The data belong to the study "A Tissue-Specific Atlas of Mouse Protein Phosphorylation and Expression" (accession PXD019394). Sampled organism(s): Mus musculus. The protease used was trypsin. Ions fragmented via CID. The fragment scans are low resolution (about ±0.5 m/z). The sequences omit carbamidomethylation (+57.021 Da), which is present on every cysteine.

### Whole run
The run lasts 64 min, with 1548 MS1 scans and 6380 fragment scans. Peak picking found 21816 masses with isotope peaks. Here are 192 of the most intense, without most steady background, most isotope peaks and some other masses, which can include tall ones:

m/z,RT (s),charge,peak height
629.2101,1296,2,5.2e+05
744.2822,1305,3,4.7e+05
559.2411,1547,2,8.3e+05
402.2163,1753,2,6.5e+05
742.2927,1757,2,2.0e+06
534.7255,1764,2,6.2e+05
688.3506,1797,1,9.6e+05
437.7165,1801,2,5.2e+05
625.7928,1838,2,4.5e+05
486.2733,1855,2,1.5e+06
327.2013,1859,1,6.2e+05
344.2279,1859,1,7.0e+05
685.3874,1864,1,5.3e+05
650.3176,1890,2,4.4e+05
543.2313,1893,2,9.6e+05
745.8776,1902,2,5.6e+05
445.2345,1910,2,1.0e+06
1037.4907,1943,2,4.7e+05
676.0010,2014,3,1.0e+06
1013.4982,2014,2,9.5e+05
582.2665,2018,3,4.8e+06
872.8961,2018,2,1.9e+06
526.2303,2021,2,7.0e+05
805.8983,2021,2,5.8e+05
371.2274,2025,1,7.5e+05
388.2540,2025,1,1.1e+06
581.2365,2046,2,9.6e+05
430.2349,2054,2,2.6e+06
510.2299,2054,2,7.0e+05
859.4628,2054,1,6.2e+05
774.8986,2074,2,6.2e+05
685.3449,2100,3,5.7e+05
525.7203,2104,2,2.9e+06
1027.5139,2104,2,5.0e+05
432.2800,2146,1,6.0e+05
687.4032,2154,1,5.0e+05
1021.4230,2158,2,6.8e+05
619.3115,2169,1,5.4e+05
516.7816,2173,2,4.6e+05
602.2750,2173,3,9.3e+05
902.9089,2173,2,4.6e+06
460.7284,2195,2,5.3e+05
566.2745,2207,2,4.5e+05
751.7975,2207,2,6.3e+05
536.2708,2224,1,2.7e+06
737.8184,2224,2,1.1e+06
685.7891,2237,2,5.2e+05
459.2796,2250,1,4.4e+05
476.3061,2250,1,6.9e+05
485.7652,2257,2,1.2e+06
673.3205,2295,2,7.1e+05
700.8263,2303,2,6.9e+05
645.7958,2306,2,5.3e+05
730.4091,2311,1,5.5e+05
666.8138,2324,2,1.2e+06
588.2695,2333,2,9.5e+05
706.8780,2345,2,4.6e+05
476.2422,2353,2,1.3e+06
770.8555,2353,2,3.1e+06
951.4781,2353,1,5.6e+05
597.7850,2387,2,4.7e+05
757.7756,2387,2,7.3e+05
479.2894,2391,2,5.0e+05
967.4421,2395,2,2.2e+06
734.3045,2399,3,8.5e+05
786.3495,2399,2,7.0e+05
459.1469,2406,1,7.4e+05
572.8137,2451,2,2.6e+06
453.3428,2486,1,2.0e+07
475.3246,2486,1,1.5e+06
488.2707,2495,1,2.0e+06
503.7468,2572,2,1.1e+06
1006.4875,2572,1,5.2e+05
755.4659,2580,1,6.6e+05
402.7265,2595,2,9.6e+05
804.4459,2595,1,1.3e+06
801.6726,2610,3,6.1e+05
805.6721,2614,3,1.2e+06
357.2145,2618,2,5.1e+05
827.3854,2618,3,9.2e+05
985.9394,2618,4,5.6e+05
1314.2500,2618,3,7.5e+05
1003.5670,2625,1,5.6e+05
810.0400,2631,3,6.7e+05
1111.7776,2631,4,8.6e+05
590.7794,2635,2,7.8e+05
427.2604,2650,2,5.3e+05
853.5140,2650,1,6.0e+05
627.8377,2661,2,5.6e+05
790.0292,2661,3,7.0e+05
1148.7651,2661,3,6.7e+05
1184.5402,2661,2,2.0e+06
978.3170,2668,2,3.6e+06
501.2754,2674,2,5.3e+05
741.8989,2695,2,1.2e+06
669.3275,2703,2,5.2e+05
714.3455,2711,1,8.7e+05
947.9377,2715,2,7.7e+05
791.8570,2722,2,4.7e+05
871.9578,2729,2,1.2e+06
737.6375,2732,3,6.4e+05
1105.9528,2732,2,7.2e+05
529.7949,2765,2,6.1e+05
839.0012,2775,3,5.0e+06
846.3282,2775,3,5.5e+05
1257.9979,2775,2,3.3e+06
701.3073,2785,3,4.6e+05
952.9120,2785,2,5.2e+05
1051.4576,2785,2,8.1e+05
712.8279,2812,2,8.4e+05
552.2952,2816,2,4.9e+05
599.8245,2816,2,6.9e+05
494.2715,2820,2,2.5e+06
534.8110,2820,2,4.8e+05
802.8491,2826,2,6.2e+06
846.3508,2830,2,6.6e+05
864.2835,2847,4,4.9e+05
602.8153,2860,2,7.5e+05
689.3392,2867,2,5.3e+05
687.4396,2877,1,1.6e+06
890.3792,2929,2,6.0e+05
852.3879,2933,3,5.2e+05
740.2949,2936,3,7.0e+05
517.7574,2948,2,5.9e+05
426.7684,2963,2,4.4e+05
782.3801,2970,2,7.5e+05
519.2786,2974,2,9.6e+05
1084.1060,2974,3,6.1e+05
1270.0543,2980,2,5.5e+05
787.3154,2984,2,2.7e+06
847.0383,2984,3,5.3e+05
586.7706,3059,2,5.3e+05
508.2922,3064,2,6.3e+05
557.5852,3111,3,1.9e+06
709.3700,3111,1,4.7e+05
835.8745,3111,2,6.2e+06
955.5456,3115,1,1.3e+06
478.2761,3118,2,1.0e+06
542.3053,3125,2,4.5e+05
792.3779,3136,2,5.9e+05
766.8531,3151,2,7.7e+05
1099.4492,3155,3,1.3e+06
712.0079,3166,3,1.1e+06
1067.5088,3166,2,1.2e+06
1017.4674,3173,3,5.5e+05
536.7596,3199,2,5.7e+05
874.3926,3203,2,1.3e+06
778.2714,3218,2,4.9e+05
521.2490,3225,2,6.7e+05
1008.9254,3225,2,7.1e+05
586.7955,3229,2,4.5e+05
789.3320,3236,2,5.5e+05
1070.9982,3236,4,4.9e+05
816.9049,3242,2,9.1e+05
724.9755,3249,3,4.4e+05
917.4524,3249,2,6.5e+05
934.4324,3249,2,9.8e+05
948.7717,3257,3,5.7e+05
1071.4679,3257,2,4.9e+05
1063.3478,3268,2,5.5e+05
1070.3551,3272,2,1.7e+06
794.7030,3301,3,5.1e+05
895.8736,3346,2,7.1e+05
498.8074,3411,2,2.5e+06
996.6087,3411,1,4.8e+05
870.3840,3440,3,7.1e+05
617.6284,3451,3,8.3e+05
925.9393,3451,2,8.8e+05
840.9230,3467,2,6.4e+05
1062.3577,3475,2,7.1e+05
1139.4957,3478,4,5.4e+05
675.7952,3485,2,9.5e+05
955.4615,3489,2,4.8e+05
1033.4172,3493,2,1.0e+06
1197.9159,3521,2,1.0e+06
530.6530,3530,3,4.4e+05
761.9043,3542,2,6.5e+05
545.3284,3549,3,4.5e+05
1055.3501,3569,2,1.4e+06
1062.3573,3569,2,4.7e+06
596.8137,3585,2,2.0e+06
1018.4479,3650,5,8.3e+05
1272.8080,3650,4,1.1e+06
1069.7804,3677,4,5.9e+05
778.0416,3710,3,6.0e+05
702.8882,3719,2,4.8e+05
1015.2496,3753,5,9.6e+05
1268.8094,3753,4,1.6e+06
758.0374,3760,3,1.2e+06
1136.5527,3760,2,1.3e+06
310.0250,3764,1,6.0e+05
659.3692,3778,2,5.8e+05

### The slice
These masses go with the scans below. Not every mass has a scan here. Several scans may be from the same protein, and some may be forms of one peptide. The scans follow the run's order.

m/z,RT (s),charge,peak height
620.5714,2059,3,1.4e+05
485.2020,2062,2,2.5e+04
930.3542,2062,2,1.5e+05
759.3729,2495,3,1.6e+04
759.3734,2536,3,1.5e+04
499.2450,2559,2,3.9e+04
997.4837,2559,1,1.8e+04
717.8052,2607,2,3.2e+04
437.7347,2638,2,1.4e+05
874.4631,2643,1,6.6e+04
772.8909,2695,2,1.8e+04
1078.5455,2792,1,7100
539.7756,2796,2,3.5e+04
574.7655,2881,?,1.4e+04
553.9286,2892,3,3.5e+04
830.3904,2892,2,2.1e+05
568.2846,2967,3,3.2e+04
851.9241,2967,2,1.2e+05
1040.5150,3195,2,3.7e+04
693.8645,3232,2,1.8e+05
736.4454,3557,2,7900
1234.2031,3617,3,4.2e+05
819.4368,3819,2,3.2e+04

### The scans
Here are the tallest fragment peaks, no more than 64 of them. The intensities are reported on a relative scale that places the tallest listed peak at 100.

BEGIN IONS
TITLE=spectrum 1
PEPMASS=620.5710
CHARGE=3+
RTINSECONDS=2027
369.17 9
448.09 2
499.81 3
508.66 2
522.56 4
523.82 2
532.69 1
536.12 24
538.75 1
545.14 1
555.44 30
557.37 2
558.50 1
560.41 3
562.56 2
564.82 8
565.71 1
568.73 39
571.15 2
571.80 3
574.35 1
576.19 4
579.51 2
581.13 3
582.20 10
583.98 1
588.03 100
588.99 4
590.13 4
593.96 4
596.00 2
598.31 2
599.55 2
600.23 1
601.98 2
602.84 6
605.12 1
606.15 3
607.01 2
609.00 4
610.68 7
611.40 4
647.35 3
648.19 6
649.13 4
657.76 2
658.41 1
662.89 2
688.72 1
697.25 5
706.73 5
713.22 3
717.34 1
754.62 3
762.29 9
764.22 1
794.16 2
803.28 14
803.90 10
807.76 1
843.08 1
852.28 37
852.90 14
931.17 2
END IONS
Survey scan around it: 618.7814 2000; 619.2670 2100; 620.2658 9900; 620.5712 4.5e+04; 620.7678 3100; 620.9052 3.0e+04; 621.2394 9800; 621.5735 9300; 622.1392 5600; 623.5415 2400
Shortlist:
1) GVYQKAS[+79.9663]DS[+79.9663]DLS[+79.9663]PPR	very high
Source protein: BUD13 homolog (Bud13, Q8R149)
Fragment annotation: 369.17 [y(3)]; 499.81 [b(9)-H3PO4(2+)]; 536.12 [y(4)]; 557.37 [b(10)-H3PO4(2+)]; 568.73 [y(13)(3+)]; 576.19 [b(5)]; 588.03 [p-H3PO4(3+)]; 606.15 [b(10)(2+)]; 647.35 [b(6)]; 697.25 [b(12)-H3PO4(2+)]; 706.73 [y(11)(2+)]; 794.16 [b(14)-H3PO4(2+)]; 803.28 [y(13)-H3PO4(2+)]; 852.28 [y(13)(2+)]

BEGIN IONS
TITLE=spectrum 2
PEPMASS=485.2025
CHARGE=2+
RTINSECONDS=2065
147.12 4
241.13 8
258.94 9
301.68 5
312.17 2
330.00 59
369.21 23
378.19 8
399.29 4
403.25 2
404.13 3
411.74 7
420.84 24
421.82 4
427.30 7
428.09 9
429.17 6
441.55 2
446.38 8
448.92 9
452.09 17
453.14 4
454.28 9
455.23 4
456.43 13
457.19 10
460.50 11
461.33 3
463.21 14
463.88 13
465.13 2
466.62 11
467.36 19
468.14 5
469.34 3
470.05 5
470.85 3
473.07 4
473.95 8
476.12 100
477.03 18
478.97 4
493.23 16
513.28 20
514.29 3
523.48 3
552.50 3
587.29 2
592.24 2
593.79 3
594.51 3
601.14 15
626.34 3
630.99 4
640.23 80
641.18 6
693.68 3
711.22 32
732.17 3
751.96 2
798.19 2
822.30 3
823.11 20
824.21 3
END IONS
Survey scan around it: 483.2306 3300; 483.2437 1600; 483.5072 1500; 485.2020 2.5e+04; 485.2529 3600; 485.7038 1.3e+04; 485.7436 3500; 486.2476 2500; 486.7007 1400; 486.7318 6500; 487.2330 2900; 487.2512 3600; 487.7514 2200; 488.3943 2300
Shortlist:
1) [+42.0106]-SEAFDCAK	very high
Source protein: Four and a half LIM domains protein 3 (Fhl3, Q9R059)
Fragment annotation: 147.12 [y(1)]; 241.13 [b(2)-H2O]; 258.94 [b(2)]; 330.00 [b(3)]; 378.19 [y(3)]; 420.84 [y(7)(2+)]; 476.12 [p-H2O(2+)]; 493.23 [y(4)]; 592.24 [b(5)]; 640.23 [y(5)]; 641.18 [y(5) 13C]; 711.22 [y(6)]; 822.30 [y(7)-H2O]; 823.11 [b(7)]; 824.21 [b(7) 13C]

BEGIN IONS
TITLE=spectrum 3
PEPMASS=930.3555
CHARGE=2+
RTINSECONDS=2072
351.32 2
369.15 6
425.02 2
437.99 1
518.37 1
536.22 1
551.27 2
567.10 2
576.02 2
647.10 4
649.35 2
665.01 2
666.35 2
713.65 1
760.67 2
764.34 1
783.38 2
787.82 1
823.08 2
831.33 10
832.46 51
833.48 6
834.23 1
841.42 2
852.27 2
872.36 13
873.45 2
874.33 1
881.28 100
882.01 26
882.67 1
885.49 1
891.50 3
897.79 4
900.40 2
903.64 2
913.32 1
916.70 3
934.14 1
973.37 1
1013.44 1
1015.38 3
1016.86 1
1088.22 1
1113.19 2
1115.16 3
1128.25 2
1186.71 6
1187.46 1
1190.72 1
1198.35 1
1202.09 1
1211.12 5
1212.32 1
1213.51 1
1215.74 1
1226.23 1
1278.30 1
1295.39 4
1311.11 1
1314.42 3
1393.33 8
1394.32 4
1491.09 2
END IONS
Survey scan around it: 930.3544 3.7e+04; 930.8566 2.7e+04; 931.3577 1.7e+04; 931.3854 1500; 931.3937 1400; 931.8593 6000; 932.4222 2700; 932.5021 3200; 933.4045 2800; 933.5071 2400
Shortlist:
1) GVYQKAS[+79.9663]DS[+79.9663]DLS[+79.9663]PPR	very high
Source protein: BUD13 homolog (Bud13, Q8R149)
Fragment annotation: 369.15 [y(3)]; 551.27 [y(5)-H3PO4]; 647.10 [b(6)]; 649.35 [y(5)]; 831.33 [b(8)-H3PO4]; 881.28 [p-H3PO4(2+)]; 1113.19 [b(10)-H3PO4]; 1115.16 [y(9)-H3PO4]; 1211.12 [b(10)]; 1314.42 [y(11)-H3PO4]; 1393.33 [b(12)-H3PO4]

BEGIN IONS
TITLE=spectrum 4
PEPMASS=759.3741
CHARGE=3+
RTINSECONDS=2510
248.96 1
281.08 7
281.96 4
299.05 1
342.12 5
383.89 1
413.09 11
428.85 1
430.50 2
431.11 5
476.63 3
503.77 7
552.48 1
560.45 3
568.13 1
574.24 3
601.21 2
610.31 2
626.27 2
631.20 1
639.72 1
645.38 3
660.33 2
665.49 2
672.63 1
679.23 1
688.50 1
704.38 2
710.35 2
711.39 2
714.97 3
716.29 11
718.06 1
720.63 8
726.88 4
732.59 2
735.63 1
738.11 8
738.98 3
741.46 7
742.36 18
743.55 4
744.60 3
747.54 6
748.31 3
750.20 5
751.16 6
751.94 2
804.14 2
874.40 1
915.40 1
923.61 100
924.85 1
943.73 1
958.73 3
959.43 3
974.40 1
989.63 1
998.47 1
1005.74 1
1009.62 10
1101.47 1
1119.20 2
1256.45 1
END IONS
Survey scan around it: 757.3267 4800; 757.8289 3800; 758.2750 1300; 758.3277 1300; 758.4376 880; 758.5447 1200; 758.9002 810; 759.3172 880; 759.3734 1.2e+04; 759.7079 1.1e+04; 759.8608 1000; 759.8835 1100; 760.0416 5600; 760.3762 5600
Shortlist:
1) [+42.0106]-SETAPAASSTLVPAPVEKPSS[+79.9663]K	low
2) [+42.0106]-SETAPAASSTLVPAPVEKPS[+79.9663]SK	low
Source protein: Histone H1t (H1-6, Q07133)
Fragment annotation for the leading candidate: 342.12 [b(3)-H2O]; 413.09 [b(4)-H2O]; 431.11 [b(4)]; 923.61 [y(18)(2+)]; 1009.62 [y(20)(2+)]

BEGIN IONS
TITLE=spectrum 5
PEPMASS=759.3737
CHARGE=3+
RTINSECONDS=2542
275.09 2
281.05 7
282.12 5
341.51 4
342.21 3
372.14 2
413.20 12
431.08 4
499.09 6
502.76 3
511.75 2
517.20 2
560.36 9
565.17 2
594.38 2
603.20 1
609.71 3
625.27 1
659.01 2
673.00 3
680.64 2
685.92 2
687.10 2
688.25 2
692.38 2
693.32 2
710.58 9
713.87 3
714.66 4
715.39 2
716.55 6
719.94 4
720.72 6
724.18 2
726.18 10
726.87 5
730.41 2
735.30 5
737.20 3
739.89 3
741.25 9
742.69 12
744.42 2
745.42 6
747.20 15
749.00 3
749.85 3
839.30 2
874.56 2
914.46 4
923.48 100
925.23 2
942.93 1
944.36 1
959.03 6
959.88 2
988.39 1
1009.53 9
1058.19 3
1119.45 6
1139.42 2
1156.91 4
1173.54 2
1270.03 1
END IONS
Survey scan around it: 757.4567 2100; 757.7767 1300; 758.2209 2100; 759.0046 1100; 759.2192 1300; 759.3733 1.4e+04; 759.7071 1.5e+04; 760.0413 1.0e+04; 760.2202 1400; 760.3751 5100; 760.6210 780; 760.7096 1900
Shortlist:
1) [+42.0106]-SETAPAASSTLVPAPVEKPS[+79.9663]SK	low
2) [+42.0106]-SETAPAASSTLVPAPVEKPSS[+79.9663]K	low
Source protein: Histone H1t (H1-6, Q07133)
Fragment annotation for the leading candidate: 342.21 [b(3)-H2O]; 413.20 [b(4)-H2O]; 431.08 [b(4)]; 560.36 [y(10)(2+) or y(16)(3+)]; 609.71 [y(11)(2+)]; 710.58 [y(21)-H2O(3+)]; 923.48 [y(18)(2+)]; 959.03 [y(19)(2+)]; 1009.53 [y(20)(2+)]; 1119.45 [y(10)]

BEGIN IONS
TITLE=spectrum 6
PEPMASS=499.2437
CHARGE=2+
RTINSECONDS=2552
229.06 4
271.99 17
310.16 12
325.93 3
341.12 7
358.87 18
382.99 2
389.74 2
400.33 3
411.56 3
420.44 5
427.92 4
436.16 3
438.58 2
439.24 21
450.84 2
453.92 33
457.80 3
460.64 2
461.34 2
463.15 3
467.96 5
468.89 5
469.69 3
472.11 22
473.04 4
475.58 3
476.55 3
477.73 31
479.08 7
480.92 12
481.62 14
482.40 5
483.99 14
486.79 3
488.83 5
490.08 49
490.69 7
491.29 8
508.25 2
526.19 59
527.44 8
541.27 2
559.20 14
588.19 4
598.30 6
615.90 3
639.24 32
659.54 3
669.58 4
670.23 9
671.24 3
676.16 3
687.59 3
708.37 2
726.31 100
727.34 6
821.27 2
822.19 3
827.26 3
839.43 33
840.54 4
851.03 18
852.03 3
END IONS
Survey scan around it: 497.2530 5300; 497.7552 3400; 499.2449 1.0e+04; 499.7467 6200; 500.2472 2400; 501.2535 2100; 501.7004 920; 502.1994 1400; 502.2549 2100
Shortlist:
1) [+43.0058]-DISLSEYK	high
Source protein: Peroxiredoxin-1 (Prdx1, P35700)
Fragment annotation: 271.99 [b(2)]; 310.16 [y(2)]; 341.12 [b(3)-H2O]; 358.87 [b(3)]; 439.24 [y(3)]; 472.11 [b(4)]; 473.04 [b(4) 13C]; 490.08 [p-H2O(2+)]; 508.25 [y(4)-H2O]; 526.19 [y(4)]; 541.27 [b(5)-H2O]; 559.20 [b(5)]; 639.24 [y(5)]; 670.23 [b(6)-H2O]; 671.24 [b(6)-H2O 13C]; 708.37 [y(6)-H2O]; 726.31 [y(6)]; 727.34 [y(6) 13C]; 839.43 [y(7)]; 840.54 [y(7) 13C]

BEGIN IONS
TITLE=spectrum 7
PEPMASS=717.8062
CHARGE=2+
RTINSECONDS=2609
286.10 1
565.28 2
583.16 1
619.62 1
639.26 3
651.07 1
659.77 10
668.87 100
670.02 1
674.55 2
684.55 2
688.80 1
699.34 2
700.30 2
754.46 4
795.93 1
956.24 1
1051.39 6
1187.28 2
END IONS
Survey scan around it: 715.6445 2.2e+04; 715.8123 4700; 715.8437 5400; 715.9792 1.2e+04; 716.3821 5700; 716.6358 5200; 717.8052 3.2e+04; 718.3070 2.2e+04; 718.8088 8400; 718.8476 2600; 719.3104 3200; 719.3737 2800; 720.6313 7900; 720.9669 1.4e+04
Shortlist:
1) SS[+79.9663]EPSIDYLDTK	moderate
2) S[+79.9663]SEPSIDYLDTK	very low
Source protein: Rho GTPase-activating protein 20 (Arhgap20, Q6IFT4)
Fragment annotation for the leading candidate: 286.10 [b(3)-H3PO4]; 583.16 [b(6)-H3PO4]; 639.26 [y(5)]; 668.87 [p-H3PO4(2+)]; 754.46 [y(6)]; 1051.39 [y(9)]; 1187.28 [b(10)]

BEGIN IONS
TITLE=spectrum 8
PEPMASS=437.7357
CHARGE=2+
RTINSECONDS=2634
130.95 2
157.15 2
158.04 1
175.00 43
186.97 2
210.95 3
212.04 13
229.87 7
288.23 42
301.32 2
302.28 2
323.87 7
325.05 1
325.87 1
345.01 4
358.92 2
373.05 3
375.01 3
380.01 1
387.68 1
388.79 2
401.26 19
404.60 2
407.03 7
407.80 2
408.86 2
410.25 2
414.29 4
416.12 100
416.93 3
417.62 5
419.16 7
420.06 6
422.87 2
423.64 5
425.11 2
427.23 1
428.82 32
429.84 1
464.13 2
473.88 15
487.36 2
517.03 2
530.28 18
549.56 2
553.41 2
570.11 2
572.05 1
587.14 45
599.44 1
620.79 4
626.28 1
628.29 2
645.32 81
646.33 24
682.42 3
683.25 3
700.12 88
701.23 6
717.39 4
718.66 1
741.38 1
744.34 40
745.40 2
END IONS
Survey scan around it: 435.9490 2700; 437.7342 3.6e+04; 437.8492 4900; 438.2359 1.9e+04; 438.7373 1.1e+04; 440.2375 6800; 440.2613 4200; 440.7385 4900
Shortlist:
1) [+43.0058]-SVDEIIR	high
Source protein: Peroxiredoxin-1 (Prdx1, P35700)
Fragment annotation: 175.00 [y(1)]; 212.04 [b(2)-H2O]; 229.87 [b(2)]; 288.23 [y(2)]; 345.01 [b(3)]; 401.26 [y(3)]; 428.82 [p-H2O(2+)]; 473.88 [b(4)]; 530.28 [y(4)]; 587.14 [b(5)]; 645.32 [y(5)]; 646.33 [y(5) 13C]; 700.12 [b(6)]; 701.23 [b(6) 13C]; 744.34 [y(6)]; 745.40 [y(6) 13C]

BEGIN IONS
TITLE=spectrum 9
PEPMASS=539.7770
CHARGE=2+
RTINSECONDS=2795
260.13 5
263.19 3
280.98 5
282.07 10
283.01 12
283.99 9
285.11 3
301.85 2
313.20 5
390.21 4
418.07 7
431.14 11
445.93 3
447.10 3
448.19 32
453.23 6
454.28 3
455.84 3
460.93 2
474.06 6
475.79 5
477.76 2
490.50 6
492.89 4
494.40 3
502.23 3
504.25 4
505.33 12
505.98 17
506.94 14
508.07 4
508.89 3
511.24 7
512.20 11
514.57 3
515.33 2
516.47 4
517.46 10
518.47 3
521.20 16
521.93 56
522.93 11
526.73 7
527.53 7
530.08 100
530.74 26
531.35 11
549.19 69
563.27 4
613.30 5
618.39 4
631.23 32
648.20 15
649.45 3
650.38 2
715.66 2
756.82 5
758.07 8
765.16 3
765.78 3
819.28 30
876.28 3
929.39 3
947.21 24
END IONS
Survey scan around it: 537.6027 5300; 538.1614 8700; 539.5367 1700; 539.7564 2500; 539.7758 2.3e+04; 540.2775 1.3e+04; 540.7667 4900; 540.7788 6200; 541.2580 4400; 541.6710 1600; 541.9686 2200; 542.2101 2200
Shortlist:
1) LTSEVTGMGAL	very high
Source protein: Poly(rC)-binding protein 3 (Pcbp3, P57722)
Fragment annotation: 260.13 [y(3)]; 431.14 [b(4)]; 448.19 [y(5)]; 512.20 [b(5)-H2O]; 530.08 [b(5)]; 530.74 [p-H2O(2+)]; 549.19 [y(6)]; 613.30 [b(6)-H2O]; 631.23 [b(6)]; 648.20 [y(7)]; 819.28 [b(8)]; 876.28 [b(9)]; 929.39 [b(10)-H2O]; 947.21 [b(10)]

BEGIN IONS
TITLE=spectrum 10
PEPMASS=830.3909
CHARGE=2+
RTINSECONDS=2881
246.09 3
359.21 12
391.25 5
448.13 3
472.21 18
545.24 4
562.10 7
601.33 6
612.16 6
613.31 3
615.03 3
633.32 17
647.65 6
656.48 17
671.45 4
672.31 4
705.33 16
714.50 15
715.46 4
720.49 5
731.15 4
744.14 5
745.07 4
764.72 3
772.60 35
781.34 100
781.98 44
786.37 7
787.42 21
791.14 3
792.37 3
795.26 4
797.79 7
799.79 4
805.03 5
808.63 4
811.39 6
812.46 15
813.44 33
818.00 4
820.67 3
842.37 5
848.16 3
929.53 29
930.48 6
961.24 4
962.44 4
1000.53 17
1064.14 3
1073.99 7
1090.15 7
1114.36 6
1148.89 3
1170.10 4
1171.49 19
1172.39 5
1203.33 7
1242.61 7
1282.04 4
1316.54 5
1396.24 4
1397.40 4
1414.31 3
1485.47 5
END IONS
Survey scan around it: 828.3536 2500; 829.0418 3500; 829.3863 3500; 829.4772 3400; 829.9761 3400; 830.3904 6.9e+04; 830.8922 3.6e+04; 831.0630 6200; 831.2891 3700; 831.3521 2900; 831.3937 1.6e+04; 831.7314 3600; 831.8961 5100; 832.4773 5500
Shortlist:
1) SYS[+79.9663]AGNASQLELLAR	high
2) S[+79.9663]YSAGNASQLELLAR	very low
Source protein: KN motif and ankyrin repeat domains 1 (Kank1, E9Q238)
Fragment annotation for the leading candidate: 246.09 [y(2)]; 359.21 [y(3)]; 391.25 [b(4)-H3PO4]; 448.13 [b(5)-H3PO4]; 472.21 [y(4)]; 562.10 [b(6)-H3PO4]; 601.33 [y(5)]; 633.32 [b(7)-H3PO4]; 656.48 [y(13)-H3PO4(2+)]; 705.33 [y(13)(2+)]; 714.50 [y(6)]; 715.46 [y(6) 13C]; 731.15 [b(7)]; 781.34 [p-H3PO4(2+)]; 929.53 [y(8)]; 930.48 [y(8) 13C]; 1000.53 [y(9)]; 1171.49 [y(11) or b(11)-NH3]; 1242.61 [y(12)]; 1316.54 [b(13)-H3PO4]

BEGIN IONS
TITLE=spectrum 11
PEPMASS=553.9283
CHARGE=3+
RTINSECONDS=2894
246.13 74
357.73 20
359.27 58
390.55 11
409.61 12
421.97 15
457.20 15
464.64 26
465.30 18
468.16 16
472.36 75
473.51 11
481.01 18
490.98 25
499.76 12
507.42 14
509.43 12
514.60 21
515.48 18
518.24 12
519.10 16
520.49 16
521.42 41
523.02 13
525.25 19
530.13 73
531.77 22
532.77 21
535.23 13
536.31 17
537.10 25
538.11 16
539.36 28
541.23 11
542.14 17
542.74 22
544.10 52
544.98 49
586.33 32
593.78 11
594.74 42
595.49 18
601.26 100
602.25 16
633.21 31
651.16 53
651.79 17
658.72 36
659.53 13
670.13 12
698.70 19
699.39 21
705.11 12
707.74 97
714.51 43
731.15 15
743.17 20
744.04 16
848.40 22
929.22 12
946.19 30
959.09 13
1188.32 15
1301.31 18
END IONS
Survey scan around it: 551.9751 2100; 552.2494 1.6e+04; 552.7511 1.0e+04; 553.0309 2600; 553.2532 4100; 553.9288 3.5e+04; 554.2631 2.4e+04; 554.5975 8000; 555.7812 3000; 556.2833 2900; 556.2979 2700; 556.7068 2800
Same neutral mass as scan 10, at another charge and at about the same time. The peaks in common include that scan's b(7), y(2), y(3), y(4), y(5) and y(6).
Shortlist:
1) SYS[+79.9663]AGNASQLELLAR	low
2) S[+79.9663]YSAGNASQLELLAR	low
Source protein: KN motif and ankyrin repeat domains 1 (Kank1, E9Q238)
Fragment annotation for the leading candidate: 246.13 [y(2)]; 359.27 [y(3)]; 409.61 [b(8)(2+)]; 421.97 [y(7)(2+)]; 465.30 [y(8)(2+)]; 472.36 [y(4)]; 473.51 [y(4) 13C]; 521.42 [p-H3PO4(3+)]; 530.13 [b(10)(2+)]; 586.33 [y(11)(2+)]; 594.74 [b(11)(2+)]; 601.26 [y(5)]; 633.21 [b(7)-H3PO4]; 651.16 [b(12)(2+)]; 658.72 [b(13)-H3PO4(2+)]; 707.74 [b(13)(2+)]; 714.51 [y(6)]; 731.15 [b(7)]; 946.19 [b(9)]; 1188.32 [b(11)]

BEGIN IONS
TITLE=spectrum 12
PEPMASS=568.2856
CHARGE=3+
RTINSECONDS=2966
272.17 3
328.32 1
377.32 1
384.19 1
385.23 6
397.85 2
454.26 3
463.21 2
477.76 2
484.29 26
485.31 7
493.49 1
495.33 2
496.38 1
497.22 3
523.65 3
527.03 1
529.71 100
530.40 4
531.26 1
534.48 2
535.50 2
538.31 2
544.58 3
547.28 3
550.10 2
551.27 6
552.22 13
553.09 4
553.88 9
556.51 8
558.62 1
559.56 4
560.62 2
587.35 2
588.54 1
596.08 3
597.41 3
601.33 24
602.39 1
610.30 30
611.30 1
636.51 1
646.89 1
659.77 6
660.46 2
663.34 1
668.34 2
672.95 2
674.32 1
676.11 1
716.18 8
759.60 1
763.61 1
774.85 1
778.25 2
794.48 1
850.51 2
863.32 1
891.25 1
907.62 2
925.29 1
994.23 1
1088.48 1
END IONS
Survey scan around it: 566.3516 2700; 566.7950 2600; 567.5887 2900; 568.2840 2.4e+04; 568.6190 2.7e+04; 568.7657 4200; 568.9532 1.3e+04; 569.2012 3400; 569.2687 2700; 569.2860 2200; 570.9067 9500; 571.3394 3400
Shortlist:
1) SS[+79.9663]PAEPELNTIVIPR	high
2) S[+79.9663]SPAEPELNTIVIPR	very low
Source protein: Sentrin-specific protease 6 (Senp6, Q6P7W0)
Fragment annotation for the leading candidate: 272.17 [y(2)]; 385.23 [y(3)]; 484.29 [y(4)]; 485.31 [y(4) 13C]; 551.27 [b(6)-H3PO4]; 552.22 [b(5)]; 553.09 [b(5) 13C]; 553.88 [b(10)(2+)]; 597.41 [y(5)]; 601.33 [b(11)-H2O(2+)]; 610.30 [b(11)(2+)]; 659.77 [b(12)(2+)]

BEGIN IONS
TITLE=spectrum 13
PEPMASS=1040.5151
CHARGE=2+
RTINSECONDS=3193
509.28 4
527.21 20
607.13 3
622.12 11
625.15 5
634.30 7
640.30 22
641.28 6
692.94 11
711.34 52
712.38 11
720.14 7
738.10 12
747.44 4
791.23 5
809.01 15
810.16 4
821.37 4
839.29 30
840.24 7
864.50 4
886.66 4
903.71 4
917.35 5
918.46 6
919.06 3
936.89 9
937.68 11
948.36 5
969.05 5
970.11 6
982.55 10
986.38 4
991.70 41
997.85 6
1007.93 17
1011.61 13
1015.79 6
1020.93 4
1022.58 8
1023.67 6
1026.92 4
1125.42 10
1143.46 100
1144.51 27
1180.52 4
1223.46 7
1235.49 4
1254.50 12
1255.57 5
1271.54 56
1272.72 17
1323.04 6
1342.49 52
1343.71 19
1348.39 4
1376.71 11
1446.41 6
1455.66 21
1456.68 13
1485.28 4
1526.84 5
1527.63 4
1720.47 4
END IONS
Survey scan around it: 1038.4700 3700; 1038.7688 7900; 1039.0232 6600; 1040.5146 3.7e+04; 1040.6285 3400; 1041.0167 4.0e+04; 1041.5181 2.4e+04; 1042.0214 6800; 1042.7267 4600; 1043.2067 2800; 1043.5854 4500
Shortlist:
1) S[+79.9663]VSEAALAQPEGLLGTDTLK	low
2) SVS[+79.9663]EAALAQPEGLLGTDTLK	low
Source protein: Hormone-sensitive lipase (Lipe, P54310)
Fragment annotation for the leading candidate: 527.21 [b(6)-H3PO4]; 607.13 [b(6)-H2O]; 625.15 [b(6)]; 634.30 [y(6)]; 640.30 [b(7)-H3PO4]; 641.28 [b(7)-H3PO4 13C]; 711.34 [b(8)-H3PO4]; 712.38 [b(8)-H3PO4 13C]; 720.14 [b(7)-H2O]; 738.10 [b(7)]; 747.44 [y(7)]; 791.23 [b(8)-H2O]; 809.01 [b(8)]; 810.16 [b(8) 13C]; 839.29 [b(9)-H3PO4]; 840.24 [b(9)-H3PO4 13C]; 917.35 [y(9)]; 991.70 [p-H3PO4(2+)]; 1125.42 [y(11)-H2O]; 1143.46 [y(11)]; 1144.51 [y(11) 13C]; 1235.49 [b(13)-H3PO4]; 1254.50 [y(12)-NH3]; 1255.57 [y(12)-NH3 13C]; 1271.54 [y(12)]; 1272.72 [y(12) 13C]; 1342.49 [y(13)]; 1348.39 [b(14)-H3PO4]; 1446.41 [b(14)]; 1455.66 [y(14)]; 1456.68 [y(14) 13C]; 1526.84 [y(15)]

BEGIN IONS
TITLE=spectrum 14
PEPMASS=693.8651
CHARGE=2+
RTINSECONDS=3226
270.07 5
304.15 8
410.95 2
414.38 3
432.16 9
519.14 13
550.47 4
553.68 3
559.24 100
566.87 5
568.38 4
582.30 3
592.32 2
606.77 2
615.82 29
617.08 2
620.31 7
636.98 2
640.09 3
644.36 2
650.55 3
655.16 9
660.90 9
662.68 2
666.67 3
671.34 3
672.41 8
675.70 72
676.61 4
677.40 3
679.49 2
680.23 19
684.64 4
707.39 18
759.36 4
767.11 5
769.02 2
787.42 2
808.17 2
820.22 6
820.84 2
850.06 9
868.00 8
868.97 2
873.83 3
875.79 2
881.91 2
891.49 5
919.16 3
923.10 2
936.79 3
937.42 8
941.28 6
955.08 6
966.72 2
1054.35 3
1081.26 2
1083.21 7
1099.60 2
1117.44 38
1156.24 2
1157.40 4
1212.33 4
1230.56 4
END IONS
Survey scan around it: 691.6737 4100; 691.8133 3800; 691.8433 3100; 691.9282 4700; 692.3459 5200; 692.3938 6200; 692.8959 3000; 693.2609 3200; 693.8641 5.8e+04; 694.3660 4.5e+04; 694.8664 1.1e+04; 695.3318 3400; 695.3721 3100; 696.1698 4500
Shortlist:
1) [+43.0058]-LIPEALSTSQER	high
Source protein: Histone H1t (H1-6, Q07133)
Fragment annotation: 270.07 [b(2)]; 304.15 [y(2)]; 432.16 [y(3)]; 519.14 [y(4)]; 559.24 [y(10)(2+)]; 615.82 [y(11)(2+)]; 620.31 [y(5)]; 680.23 [b(6)]; 707.39 [y(6)]; 820.22 [y(7)]; 891.49 [y(8)]; 937.42 [b(9)-H2O]; 1117.44 [y(10)]; 1230.56 [y(11)]

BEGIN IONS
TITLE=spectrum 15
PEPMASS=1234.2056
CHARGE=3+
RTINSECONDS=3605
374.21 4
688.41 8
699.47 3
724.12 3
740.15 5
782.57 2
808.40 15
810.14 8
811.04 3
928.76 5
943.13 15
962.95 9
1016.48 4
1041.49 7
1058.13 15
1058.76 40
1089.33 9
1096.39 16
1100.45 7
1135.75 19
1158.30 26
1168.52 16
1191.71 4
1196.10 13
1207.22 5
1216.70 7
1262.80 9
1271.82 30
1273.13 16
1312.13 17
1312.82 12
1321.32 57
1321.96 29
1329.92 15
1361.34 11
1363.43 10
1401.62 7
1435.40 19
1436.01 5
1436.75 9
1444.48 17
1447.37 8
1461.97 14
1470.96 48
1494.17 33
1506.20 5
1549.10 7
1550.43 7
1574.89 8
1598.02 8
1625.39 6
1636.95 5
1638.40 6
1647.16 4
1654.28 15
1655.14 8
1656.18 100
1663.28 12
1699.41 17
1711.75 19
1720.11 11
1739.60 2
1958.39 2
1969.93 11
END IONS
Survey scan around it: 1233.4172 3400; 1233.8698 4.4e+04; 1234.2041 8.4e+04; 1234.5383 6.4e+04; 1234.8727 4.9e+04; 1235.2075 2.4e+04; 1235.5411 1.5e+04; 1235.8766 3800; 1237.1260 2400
Shortlist:
1) STTVPNIDGS[+79.9663]LNTEDDDDDEDDVVDLAANSLLNK with an M+1 precursor	moderate
2) STTVPNIDGSLNT[+79.9663]EDDDDDEDDVVDLAANSLLNK with an M+1 precursor	very low
Source protein: ATP-dependent RNA helicase DDX25 (Ddx25, Q9QY15)
Fragment annotation for the leading candidate: 808.40 [y(15)(2+)]; 810.14 [b(8)-H2O]; 943.13 [y(9)]; 1058.76 [b(20)-H3PO4(2+)]; 1096.39 [y(20)(2+)]; 1262.80 [b(23)-H2O(2+)]; 1271.82 [b(23)(2+)]; 1312.13 [b(24)-H2O(2+)]; 1321.32 [b(24)(2+)]; 1329.92 [b(25)-H3PO4(2+)]; 1435.40 [b(26)(2+)]; 1436.75 [y(26)(2+)]; 1461.97 [b(27)-H2O(2+)]; 1470.96 [b(27)(2+)]; 1494.17 [y(27)(2+)]; 1506.20 [b(28)(2+)]; 1550.43 [y(28)(2+)]; 1598.02 [b(30)-H2O(2+)]; 1654.28 [b(31)-H2O(2+)]; 1656.18 [y(30)(2+)]; 1663.28 [b(31)(2+)]; 1720.11 [b(32)(2+)]; 1739.60 [b(16)]

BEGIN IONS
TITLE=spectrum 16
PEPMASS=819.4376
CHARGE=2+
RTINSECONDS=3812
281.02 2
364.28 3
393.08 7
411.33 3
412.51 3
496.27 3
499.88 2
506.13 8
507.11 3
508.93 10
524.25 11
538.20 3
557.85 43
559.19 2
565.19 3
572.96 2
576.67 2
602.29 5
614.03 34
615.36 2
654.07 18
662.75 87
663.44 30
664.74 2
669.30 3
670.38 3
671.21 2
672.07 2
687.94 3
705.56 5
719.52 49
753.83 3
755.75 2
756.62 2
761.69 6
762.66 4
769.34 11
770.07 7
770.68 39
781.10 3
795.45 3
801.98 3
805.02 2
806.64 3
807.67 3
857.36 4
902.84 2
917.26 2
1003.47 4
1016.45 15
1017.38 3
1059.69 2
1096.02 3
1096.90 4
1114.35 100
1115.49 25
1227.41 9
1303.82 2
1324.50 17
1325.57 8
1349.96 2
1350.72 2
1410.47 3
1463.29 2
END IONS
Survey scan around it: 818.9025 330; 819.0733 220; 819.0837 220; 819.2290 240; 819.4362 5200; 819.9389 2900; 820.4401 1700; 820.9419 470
Shortlist:
1) ISLPLPTFS[+79.9663]SLNLR	high
2) ISLPLPTFSS[+79.9663]LNLR	very low
Source protein: Vimentin (Vim, P20152)
Fragment annotation for the leading candidate: 393.08 [b(4)-H2O]; 411.33 [b(4)]; 496.27 [a(5)]; 506.13 [b(5)-H2O]; 507.11 [b(5)-H2O 13C]; 508.93 [y(9)-H3PO4(2+) or y(8)(2+)]; 524.25 [b(5)]; 557.85 [y(9)(2+)]; 565.19 [y(10)-H3PO4(2+)]; 602.29 [y(5)]; 614.03 [y(11)-H3PO4(2+) or y(10)(2+)]; 654.07 [y(11)-H2O(2+) or y(11)-NH3(2+)]; 662.75 [y(11)(2+)]; 671.21 [y(6)-H3PO4]; 719.52 [y(12)(2+)]; 769.34 [y(6)]; 770.68 [p-H3PO4(2+)]; 1016.45 [y(9)-H3PO4]; 1114.35 [y(9)]; 1115.49 [y(9) 13C]; 1227.41 [y(10)]; 1324.50 [y(11)]; 1325.57 [y(11) 13C]

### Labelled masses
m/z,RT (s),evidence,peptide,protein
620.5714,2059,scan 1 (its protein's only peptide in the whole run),GVYQKAS[+79.9663]DS[+79.9663]DLS[+79.9663]PPR,Bud13 (rests on one peptide)
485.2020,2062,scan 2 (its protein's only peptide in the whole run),[+42.0106]-SEAFDCAK,Fhl3 (rests on one peptide)
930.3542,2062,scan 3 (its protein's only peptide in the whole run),GVYQKAS[+79.9663]DS[+79.9663]DLS[+79.9663]PPR,Bud13 (rests on one peptide)
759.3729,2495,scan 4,[+42.0106]-SETAPAASSTLVPAPVEKPSS[+79.9663]K (site uncertain),H1-6
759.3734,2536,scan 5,[+42.0106]-SETAPAASSTLVPAPVEKPS[+79.9663]SK (site uncertain),H1-6
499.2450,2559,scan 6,[+43.0058]-DISLSEYK,Prdx1
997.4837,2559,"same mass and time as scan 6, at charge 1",[+43.0058]-DISLSEYK,Prdx1
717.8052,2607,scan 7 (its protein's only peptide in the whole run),SS[+79.9663]EPSIDYLDTK (site uncertain),Arhgap20 (rests on one peptide)
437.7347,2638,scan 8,[+43.0058]-SVDEIIR,Prdx1
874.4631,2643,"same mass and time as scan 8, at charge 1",[+43.0058]-SVDEIIR,Prdx1
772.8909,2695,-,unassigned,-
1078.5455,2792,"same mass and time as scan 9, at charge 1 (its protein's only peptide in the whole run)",LTSEVTGMGAL,Pcbp3 (rests on one peptide)
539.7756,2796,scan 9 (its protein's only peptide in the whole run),LTSEVTGMGAL,Pcbp3 (rests on one peptide)
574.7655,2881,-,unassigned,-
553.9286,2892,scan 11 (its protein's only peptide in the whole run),SYS[+79.9663]AGNASQLELLAR (site uncertain),Kank1 (rests on one peptide)
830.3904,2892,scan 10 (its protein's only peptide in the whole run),SYS[+79.9663]AGNASQLELLAR (site uncertain),Kank1 (rests on one peptide)
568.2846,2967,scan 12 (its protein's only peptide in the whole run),SS[+79.9663]PAEPELNTIVIPR (site uncertain),Senp6 (rests on one peptide)
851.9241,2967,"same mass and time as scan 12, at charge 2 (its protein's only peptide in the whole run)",SS[+79.9663]PAEPELNTIVIPR (site uncertain),Senp6 (rests on one peptide)
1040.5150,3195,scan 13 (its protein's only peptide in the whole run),S[+79.9663]VSEAALAQPEGLLGTDTLK (site uncertain),Lipe (rests on one peptide)
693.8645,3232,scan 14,[+43.0058]-LIPEALSTSQER,H1-6
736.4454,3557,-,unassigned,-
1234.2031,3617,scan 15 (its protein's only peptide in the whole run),STTVPNIDGS[+79.9663]LNTEDDDDDEDDVVDLAANSLLNK with an M+1 precursor (site uncertain),Ddx25 (rests on one peptide)
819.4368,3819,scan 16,ISLPLPTFS[+79.9663]SLNLR (site uncertain),Vim

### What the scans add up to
- Scans 4, 5 and 14: 2 peptides of Histone H1t (H1-6, Q07133). These scans cover residues 2-23 and 45-56 of its 208 residues.
- Scans 6 and 8: 2 peptides of Peroxiredoxin-1 (Prdx1, P35700). These scans cover residues 28-35 and 152-158 of its 199 residues.